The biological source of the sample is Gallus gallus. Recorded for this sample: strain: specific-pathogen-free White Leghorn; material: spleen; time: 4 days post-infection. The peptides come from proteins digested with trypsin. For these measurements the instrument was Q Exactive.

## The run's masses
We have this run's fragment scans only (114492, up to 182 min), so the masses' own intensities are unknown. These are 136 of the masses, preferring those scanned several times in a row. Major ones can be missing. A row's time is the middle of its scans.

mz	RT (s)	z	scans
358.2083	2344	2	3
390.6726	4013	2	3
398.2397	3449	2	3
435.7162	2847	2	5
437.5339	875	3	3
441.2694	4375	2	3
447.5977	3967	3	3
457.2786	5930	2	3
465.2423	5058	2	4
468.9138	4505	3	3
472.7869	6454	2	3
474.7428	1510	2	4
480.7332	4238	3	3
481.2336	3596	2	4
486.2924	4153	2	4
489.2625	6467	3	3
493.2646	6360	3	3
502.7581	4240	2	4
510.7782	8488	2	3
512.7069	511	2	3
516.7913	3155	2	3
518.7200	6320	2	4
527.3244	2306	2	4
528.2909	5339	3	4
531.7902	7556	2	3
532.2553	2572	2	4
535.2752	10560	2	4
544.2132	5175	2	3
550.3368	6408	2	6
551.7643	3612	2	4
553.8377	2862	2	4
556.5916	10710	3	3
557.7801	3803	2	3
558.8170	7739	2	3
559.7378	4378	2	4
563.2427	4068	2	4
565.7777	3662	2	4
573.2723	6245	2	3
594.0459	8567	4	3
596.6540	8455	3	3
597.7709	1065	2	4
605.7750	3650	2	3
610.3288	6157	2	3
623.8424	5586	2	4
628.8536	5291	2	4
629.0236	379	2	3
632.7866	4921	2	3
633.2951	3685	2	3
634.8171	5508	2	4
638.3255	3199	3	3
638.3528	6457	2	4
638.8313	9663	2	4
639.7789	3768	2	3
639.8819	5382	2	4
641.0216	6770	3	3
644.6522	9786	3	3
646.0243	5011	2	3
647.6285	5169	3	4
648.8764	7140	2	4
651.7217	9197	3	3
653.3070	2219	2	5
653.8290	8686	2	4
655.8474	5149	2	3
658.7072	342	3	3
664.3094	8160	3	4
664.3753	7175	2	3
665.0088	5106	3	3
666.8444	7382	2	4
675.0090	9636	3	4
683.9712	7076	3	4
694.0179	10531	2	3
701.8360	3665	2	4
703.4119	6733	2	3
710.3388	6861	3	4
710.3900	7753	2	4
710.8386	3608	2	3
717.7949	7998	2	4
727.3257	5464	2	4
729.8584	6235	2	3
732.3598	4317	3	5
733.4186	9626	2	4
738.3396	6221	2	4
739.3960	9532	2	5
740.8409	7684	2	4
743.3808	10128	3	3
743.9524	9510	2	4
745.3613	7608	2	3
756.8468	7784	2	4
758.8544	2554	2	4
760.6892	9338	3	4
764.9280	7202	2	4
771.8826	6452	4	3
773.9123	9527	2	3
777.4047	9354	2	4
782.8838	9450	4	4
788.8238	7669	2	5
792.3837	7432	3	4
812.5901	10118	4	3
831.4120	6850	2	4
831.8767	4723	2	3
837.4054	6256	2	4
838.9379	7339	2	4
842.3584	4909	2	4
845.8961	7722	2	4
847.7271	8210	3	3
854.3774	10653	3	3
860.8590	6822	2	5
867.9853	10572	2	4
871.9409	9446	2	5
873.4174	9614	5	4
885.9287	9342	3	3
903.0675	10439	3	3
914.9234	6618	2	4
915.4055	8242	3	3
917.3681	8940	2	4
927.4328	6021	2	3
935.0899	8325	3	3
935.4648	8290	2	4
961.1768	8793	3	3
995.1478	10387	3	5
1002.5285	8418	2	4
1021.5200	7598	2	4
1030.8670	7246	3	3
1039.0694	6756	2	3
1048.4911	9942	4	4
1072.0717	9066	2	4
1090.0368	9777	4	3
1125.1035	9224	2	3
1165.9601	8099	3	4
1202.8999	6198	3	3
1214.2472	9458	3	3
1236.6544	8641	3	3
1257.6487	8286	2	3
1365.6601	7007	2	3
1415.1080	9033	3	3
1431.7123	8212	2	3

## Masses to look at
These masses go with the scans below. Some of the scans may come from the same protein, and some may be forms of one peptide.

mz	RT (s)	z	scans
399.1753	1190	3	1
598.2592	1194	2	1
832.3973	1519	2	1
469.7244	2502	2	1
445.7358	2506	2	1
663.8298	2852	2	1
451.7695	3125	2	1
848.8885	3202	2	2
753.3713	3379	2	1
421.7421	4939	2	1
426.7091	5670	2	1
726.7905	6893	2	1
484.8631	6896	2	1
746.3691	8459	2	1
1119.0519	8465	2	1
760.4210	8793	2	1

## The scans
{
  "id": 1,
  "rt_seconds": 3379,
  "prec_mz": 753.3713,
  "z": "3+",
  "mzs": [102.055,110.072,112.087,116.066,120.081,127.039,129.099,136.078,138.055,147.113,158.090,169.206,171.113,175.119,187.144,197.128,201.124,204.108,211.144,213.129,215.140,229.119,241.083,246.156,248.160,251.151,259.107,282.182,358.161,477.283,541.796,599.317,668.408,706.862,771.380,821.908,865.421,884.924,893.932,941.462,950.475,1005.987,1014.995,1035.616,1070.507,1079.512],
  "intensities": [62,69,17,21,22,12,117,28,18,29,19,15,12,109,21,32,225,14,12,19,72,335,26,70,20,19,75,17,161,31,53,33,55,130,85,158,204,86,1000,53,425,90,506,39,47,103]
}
Ion assignments: y16++ 893.93, y18++ 1015.00, y17++ 950.48, b2 229.12, a2 201.12, y15++ 865.42, b3 358.16, y14++ 821.91, y12++ 706.86, y1 175.12, y19++ 1079.51, y18-H2O++ 1005.99, y16-H2O++ 884.92, y13++ 771.38, immonium E 102.06, y6 668.41, y17-H2O++ 941.46, y9++ 541.80, y19-H2O++ 1070.51, int. PV 197.13, y8++ 477.28, y1-NH3 158.09, immonium R-NH3 112.09, int. LG 171.11
Putative IDs: {"VEELGSTESNEEREPVPVTR at M+1": 0.99}

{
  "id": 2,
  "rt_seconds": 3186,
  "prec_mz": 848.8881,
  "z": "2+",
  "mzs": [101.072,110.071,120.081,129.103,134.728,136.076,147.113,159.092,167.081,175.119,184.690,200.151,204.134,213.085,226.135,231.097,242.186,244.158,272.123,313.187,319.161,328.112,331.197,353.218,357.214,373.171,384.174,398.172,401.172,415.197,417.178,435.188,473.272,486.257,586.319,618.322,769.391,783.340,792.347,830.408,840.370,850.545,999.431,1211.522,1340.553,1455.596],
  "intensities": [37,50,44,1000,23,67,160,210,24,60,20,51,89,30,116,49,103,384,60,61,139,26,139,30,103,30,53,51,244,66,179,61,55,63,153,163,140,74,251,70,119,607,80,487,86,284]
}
Ion assignments: y1-H2O 129.10, y11 1211.52, y13 1455.60, y14++ 792.35, y1 147.11, y7 769.39, y3 331.20, prec-NH3++ 840.37, b3 357.21, b2 242.19, y12 1340.55, y9 999.43, y14-H2O++ 783.34, immonium Y 136.08, b4 486.26, y3-H2O 313.19, immonium F 120.08, int. KDE 373.17, int. PDD 328.11
Putative IDs: {"IKDEPDDDGFYASPK": 0.99}

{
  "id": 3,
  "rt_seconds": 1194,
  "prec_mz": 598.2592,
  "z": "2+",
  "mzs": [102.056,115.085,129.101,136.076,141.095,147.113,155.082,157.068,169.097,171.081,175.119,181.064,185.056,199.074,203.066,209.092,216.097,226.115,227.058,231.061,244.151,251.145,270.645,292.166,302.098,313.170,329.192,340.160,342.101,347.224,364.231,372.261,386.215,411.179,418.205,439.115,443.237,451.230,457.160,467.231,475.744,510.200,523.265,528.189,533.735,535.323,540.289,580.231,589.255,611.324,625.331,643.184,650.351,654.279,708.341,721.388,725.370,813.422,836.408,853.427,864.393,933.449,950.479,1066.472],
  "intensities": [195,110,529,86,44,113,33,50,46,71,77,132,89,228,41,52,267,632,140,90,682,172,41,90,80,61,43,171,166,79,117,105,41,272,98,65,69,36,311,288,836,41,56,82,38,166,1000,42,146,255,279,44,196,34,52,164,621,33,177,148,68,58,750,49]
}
Ion assignments: y1-H2O 129.10, y5 650.35, a1 102.06, y7 836.41, y4 535.32, y6 721.39, prec-H2O++ 589.26, y1 147.11, y3 372.26, immonium Y 136.08, y9 1066.47, b6-H2O 643.18, y9++ 533.74
Putative IDs: {"EDDDADYKPK": 0.90}
Probable co-eluting peptide: NEPQNAPGGPGR (2+), giving y1 175.12, y3 329.19, y4 386.22, y5 443.24, y6 540.29, y7 611.32, y8 725.37, y9 853.43, y10 950.48

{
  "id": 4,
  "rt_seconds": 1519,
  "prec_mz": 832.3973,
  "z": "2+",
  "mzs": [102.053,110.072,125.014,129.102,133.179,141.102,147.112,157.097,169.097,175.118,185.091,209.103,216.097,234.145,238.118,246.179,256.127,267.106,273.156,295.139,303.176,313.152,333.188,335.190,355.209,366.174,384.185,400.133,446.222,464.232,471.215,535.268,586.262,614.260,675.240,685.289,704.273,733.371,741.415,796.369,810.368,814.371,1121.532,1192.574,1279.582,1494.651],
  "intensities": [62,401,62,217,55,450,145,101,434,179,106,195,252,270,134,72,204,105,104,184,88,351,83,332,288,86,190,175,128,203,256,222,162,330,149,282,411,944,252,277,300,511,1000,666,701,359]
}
Ion assignments: y11 1121.53, y7 733.37, y13 1279.58, y12 1192.57, a2 141.10, b2 169.10, y3 335.19, y16++ 796.37, y2 234.15, b5 471.22, int. SQ 216.10, y5 535.27, y1-H2O 129.10, b3 256.13, y4 464.23, b4 384.19, y1 147.11, b3-H2O 238.12, y4-H2O 446.22, int. PS 185.09, int. PS-CO 157.10, b4-H2O 366.17, immonium E 102.05
Putative IDs: {"APSQSAGTETPTAETSK at M+1": 0.99}

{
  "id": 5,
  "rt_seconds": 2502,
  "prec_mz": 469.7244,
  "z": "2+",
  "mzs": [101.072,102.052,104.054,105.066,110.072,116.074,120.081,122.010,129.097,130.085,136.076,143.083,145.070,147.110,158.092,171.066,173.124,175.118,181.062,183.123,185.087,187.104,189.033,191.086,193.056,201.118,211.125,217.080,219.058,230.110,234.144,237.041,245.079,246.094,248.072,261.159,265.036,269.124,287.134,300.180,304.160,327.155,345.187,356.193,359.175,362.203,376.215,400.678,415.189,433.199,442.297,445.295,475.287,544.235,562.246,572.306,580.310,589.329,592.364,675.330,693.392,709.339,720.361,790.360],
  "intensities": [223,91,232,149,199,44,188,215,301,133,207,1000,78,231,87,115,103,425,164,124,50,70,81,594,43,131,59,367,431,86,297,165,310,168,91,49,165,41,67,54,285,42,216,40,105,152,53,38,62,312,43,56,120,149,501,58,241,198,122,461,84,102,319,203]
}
Ion assignments: a2 191.09, y2 234.14, immonium M 104.05, immonium Q 101.07, y5 589.33, y3 362.20, y1-NH3 130.09, y4 475.29, y5-NH3 572.31
Putative IDs: {"SMMNLQSK": 0.90}

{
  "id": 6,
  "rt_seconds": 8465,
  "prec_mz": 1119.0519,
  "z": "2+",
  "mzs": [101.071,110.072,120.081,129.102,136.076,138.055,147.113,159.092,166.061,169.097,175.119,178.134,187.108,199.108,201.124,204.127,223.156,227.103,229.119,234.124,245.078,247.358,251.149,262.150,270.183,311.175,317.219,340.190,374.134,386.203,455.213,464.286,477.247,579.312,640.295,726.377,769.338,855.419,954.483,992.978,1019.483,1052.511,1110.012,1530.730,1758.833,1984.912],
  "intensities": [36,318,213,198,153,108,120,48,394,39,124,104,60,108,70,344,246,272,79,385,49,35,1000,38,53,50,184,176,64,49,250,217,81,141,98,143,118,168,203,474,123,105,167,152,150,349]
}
Ion assignments: b2 251.15, y17++ 992.98, immonium H 110.07, int. PE 227.10, int. PELD 455.21, a2 223.16, y4 464.29, immonium F 120.08, y8 954.48, y1-H2O 129.10, y3 317.22, y7 855.42, immonium Y 136.08, y13 1530.73, y15 1758.83, y6 726.38, y5 579.31, b9 1019.48, y1 147.11, int. PE-CO 199.11, y18-H2O++ 1052.51, int. PELDGQ 640.30, b4 477.25, int. LD 229.12, int. LD-CO 201.12, y2-NH3 187.11, immonium Q 101.07
Putative IDs: {"LHPELDGQEYVVEFDFLGK at M+2": 0.99}

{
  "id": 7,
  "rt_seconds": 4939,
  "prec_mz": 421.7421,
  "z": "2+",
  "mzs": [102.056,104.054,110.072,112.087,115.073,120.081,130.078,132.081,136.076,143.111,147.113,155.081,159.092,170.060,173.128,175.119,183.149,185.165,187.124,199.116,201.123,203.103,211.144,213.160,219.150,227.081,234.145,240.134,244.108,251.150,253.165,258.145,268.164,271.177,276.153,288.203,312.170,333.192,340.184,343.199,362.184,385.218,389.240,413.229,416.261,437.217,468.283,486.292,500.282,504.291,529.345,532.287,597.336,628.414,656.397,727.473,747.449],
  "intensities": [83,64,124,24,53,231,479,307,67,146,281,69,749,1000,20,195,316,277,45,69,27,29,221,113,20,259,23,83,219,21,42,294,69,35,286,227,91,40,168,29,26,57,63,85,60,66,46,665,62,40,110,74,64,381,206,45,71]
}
Ion assignments: immonium W 159.09, y4 486.29, y2-H2O 258.15, y2 276.15, y1 147.11, b2 244.11, y6 656.40, int. PIE 340.18, prec-NH3++ 413.23, immonium E 102.06, int. GIP 268.16, y3 389.24, y4-H2O 468.28
Putative IDs: {"WGIPIEK": 0.99}

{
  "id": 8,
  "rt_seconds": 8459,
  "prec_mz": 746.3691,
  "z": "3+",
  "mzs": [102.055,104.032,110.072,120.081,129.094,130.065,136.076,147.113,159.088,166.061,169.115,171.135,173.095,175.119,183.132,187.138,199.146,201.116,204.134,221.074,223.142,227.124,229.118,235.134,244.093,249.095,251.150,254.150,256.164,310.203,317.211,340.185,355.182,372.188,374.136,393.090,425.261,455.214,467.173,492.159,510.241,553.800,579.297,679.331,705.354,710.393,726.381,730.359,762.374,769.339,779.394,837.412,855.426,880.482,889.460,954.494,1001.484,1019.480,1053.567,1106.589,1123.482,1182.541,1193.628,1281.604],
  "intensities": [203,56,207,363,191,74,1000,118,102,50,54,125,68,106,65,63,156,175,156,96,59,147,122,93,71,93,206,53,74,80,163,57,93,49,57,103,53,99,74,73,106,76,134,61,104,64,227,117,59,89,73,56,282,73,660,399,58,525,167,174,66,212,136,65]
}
Ion assignments: immonium Y 136.08, b9 1019.48, y8 954.49, immonium F 120.08, y7 855.43, y6 726.38, b10 1182.54, immonium H 110.07, b2 251.15, immonium E 102.06, y9 1053.57, y2 204.13, int. LD 229.12, y1 147.11, b9++ 510.24, b6 705.35, int. PELD 455.21, y6-NH3++ 355.18, b11 1281.60, b7 762.37, int. PEL 340.19, y7-H2O 837.41
Putative IDs: {"LHPELDGQEYVVEFDFLGK at M+2": 0.99}

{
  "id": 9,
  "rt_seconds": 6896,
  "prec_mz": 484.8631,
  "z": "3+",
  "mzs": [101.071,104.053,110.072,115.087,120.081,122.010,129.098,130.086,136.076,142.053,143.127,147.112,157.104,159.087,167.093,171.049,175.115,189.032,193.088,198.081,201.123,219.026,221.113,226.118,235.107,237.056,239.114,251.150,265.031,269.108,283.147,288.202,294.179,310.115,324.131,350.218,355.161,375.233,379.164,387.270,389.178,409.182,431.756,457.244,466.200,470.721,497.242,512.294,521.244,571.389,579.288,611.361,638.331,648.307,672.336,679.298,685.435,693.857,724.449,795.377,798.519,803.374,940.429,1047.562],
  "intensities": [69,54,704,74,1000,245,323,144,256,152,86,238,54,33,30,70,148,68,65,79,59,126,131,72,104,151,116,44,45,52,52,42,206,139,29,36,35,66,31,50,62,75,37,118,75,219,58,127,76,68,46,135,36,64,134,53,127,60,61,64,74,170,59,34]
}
Ion assignments: immonium F 120.08, immonium H 110.07, immonium Y 136.08, a1 122.01, y1 147.11, y7++ 470.72, y2 294.18, y6 803.37, y1-NH3 130.09, y5 672.34, y3 457.24, int. TH 239.11, y8++ 521.24, immonium Q 101.07, y7 940.43, immonium M 104.05, int. HM 269.11, b2 265.03
Putative IDs: {"C[Methylthio]DFTHMSQYFK": 0.99}

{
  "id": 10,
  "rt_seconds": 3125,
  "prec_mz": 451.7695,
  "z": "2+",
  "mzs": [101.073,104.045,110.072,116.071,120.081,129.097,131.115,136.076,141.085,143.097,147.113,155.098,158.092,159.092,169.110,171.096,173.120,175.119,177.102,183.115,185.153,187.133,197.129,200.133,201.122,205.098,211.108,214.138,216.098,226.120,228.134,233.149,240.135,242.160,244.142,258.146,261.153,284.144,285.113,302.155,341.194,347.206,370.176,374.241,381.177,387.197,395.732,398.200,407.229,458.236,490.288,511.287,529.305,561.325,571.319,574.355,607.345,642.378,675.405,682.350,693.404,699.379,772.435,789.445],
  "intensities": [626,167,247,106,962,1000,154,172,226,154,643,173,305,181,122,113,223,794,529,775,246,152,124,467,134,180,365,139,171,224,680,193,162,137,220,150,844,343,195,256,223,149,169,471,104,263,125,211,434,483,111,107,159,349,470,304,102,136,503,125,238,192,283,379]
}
Ion assignments: y2 261.15, b2 228.13, y1 147.11, y6 675.41, y3 374.24, y7 789.45, b2-NH3 211.11, y5 574.36, b4-H2O 398.20, b5 529.31, b6 642.38, b5-H2O 511.29
Putative IDs: {"LNTSILNK": 0.99}
Probable co-eluting peptide: GFQIAPDR (2+), giving y1 175.12, b2 205.10, y3 387.20, y4 458.24, y5 571.32, y6 699.38

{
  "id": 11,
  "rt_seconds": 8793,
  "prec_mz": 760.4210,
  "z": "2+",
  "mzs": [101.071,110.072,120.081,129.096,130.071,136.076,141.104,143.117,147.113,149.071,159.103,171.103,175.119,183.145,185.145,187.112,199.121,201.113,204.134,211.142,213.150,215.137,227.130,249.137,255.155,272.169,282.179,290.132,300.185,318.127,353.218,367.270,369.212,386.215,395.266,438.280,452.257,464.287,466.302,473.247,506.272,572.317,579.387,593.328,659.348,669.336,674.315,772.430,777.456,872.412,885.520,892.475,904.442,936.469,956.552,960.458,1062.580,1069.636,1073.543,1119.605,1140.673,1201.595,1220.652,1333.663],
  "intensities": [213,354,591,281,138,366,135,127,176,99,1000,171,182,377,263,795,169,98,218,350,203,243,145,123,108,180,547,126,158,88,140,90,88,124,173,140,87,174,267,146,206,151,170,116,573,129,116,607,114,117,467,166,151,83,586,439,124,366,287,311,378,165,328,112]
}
Ion assignments: immonium F 120.08, b3-H2O 282.18, y12 1220.65, y11 1119.61, y2 204.13, y1 147.11, y4 464.29, y8 892.48, y10 1062.58, y5 593.33, y7 777.46
Putative IDs: {"SVITGGLDALEFIGK": 0.99}
Probable co-eluting peptide: WMQLGSFYPFSR (2+), giving y1 175.12, b2 318.13, y4 506.27, y5 669.34, y8 960.46, y9 1073.54, y10 1201.60

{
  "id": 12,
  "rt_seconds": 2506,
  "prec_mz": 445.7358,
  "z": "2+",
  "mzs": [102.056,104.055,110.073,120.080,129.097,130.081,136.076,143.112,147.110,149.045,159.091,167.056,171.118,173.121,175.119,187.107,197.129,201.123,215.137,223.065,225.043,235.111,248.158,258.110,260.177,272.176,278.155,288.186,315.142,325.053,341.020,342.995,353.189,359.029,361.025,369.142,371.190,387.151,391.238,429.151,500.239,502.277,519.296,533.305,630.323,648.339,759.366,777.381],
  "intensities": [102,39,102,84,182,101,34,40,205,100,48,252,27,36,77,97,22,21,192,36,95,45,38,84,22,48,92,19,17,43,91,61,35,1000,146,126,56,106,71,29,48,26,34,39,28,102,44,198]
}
Ion assignments: y6 777.38, a2 215.14, int. EEQ-H2O 369.14, int. EEQ 387.15, y5 648.34, immonium E 102.06, y2 278.16, y3 391.24, int. EQL 371.19, b4 500.24, y6-H2O 759.37, immonium M 104.06, y4 519.30, y5-H2O 630.32
Putative IDs: {"IEEQLMK": 0.99}

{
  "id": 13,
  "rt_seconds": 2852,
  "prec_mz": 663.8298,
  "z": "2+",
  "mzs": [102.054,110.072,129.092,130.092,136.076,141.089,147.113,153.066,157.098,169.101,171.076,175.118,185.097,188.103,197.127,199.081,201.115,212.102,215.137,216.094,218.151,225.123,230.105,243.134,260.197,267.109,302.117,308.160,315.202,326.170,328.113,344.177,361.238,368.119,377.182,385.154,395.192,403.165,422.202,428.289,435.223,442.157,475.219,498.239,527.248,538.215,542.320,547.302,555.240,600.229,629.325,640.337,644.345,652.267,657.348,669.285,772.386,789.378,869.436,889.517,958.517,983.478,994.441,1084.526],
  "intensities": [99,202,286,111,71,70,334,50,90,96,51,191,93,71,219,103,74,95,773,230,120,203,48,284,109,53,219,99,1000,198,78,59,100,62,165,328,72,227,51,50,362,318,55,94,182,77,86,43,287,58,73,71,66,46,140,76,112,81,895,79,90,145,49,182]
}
Ion assignments: y3 315.20, y8 869.44, a2 215.14, y8++ 435.22, y1 147.11, int. NPDD 442.16, int. PDDNI 555.24, b2 243.13, b2-H2O 225.12, b3-H2O 326.17, y10 1084.53, y9 983.48, y6 657.35, y2 218.15, y7 772.39, a1 102.05, int. NP 212.10, y5 542.32, int. PDD 328.11, y6-NH3 640.34, b3 344.18, y4 428.29, b9-H2O 994.44
Putative IDs: {"ELTNPDDNIPAK": 0.99}

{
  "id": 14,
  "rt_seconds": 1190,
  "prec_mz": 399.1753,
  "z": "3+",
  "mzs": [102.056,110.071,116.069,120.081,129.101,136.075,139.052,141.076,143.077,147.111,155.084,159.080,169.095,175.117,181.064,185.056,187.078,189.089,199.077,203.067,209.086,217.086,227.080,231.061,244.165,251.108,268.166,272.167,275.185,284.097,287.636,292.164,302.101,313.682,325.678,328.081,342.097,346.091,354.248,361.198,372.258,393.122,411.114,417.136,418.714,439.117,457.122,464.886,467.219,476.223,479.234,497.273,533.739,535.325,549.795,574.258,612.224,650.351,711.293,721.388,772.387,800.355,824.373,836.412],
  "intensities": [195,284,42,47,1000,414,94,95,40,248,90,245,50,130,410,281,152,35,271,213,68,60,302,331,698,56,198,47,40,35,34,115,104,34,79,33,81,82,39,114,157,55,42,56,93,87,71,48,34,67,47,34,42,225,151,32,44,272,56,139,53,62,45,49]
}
Same neutral mass as scan 3, at another charge and at about the same time. Shared peaks include scan 3's y1, y3, y4, y5, y6, y7 and y9++.
Ion assignments: y1-H2O 129.10, y2 244.17, immonium Y 136.08, y5 650.35, y1 147.11, y4 535.33, y4++ 268.17, a1 102.06, y3 372.26, y6 721.39, y6++ 361.20, int. DDA 302.10, y7++ 418.71, b3-H2O 342.10, y5++ 325.68, b4-H2O 457.12, y8++ 476.22, y7 836.41, y9++ 533.74, y3-H2O 354.25, y8-H2O++ 467.22
Putative IDs: {"EDDDADYKPK": 0.99}

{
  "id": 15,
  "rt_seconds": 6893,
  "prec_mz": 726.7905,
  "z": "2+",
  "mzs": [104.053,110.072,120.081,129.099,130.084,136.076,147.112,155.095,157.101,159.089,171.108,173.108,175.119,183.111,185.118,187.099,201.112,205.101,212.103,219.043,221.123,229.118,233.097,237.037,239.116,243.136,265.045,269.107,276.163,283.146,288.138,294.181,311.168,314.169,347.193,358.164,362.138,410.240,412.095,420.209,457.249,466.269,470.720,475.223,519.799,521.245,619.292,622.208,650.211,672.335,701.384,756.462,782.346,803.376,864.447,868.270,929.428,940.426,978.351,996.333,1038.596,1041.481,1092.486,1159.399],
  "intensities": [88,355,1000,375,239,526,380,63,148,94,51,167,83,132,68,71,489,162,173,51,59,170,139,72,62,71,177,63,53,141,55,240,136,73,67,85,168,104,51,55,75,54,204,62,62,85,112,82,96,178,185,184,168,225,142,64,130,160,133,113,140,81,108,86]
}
The same neutral mass as scan 9, at another charge and at about the same time. Recurring here: that scan's y1, y2, y3, y5, y6, y7, y7++ and y8++.
Ion assignments: immonium F 120.08, immonium Y 136.08, y1 147.11, immonium H 110.07, y2 294.18, y1-NH3 130.08, y6 803.38, y7++ 470.72, y5 672.34, y7 940.43, b8 996.33, b5 650.21, immonium M 104.05, b9 1159.40, y8++ 521.25, a5 622.21, y8 1041.48, y3 457.25, a2 237.04, b7 868.27, int. HM 269.11, int. TH 239.12, b3 412.10
Putative IDs: {"C[Methylthio]DFTHMSQYFK": 0.99}

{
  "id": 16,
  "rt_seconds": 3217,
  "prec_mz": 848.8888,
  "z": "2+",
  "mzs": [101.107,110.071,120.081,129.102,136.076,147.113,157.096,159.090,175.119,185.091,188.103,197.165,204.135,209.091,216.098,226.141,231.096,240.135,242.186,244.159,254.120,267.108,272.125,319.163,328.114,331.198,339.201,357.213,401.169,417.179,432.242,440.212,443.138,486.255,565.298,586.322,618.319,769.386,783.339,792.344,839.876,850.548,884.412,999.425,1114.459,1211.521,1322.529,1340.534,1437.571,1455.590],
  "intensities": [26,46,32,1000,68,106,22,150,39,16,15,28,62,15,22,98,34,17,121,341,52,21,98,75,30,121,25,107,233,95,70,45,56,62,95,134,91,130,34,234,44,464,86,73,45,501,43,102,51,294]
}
Same precursor as scan 2. Recurring here: scan 2's b3, b4, y1, y3, y7, y11, y13 and y14++.
Ion assignments: y1-H2O 129.10, y11 1211.52, y13 1455.59, y14++ 792.34, y7 769.39, y3 331.20, b2 242.19, b3 357.21, y1 147.11, y5 565.30, y8 884.41, immonium Y 136.08, b4 486.26, int. PDDD 443.14, y13-H2O 1437.57, y10 1114.46, prec-H2O++ 839.88, y14-H2O++ 783.34, immonium F 120.08, int. PDD 328.11, immonium K 101.11, b3-H2O 339.20
Putative IDs: {"IKDEPDDDGFYASPK": 0.99}

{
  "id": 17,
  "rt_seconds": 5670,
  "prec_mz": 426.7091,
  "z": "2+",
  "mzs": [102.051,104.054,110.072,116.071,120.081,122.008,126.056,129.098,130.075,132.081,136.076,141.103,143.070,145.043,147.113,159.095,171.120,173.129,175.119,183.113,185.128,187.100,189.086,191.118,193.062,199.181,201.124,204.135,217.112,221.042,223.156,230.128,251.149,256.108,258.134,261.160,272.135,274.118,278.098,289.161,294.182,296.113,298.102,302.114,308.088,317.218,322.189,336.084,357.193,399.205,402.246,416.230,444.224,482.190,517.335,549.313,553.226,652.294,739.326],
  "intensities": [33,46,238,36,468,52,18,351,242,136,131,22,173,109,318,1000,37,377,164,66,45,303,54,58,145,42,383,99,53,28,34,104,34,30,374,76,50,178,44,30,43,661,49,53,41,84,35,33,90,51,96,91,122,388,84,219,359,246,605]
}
Ion assignments: y2 296.11, y6 739.33, y3 482.19, b2 201.12, a2 173.13, y4 553.23, y1 147.11, y5 652.29, int. SVAW 444.22, int. VAW 357.19, b2-H2O 183.11, y2-H2O 278.10
Putative IDs: {"ISVAWC[Methylthio]K": 0.99}

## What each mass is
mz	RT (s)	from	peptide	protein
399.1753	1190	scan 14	EDDDADYKPK	DNA topoisomerase I (P79994)
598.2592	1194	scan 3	EDDDADYKPK	DNA topoisomerase I (P79994)
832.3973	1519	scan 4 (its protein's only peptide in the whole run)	APSQSAGTETPTAETSK at M+1	FAM114A2 (rests on one peptide)
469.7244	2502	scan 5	SMMNLQSK	DNA topoisomerase I (P79994)
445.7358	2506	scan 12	IEEQLMK	DNA topoisomerase I (P79994)
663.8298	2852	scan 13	ELTNPDDNIPAK	DNA topoisomerase I (P79994)
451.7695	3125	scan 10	LNTSILNK	DNA topoisomerase I (P79994)
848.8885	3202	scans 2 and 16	IKDEPDDDGFYASPK	DNA topoisomerase I (P79994)
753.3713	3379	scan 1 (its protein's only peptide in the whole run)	VEELGSTESNEEREPVPVTR at M+1	FAM114A2 (rests on one peptide)
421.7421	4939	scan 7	WGIPIEK	DNA topoisomerase I (P79994)
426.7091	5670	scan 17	ISVAWC[Methylthio]K	DNA topoisomerase I (P79994)
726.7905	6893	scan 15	C[Methylthio]DFTHMSQYFK	DNA topoisomerase I (P79994)
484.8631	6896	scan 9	C[Methylthio]DFTHMSQYFK	DNA topoisomerase I (P79994)
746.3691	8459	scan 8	LHPELDGQEYVVEFDFLGK at M+2	DNA topoisomerase I (P79994)
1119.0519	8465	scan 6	LHPELDGQEYVVEFDFLGK at M+2	DNA topoisomerase I (P79994)
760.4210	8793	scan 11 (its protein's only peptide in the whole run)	SVITGGLDALEFIGK	FAM114A2 (rests on one peptide)

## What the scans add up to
- Scans 1, 4 and 11: 3 peptides of Family with sequence similarity 114 member A2 (FAM114A2, A0A8V0YB38). These scans cover residues 24-43, 50-66 and 171-185 of its 499 residues.
- Scans 2, 3, 5, 6, 7, 8, 9, 10, 12, 13, 14, 15, 16 and 17: 10 peptides of DNA topoisomerase I (P79994). These scans cover residues 120-134, 145-154, 301-311, 515-533, 569-576, 605-616, 644-651, 695-701, 729-735 and 737-743 of its 766 residues.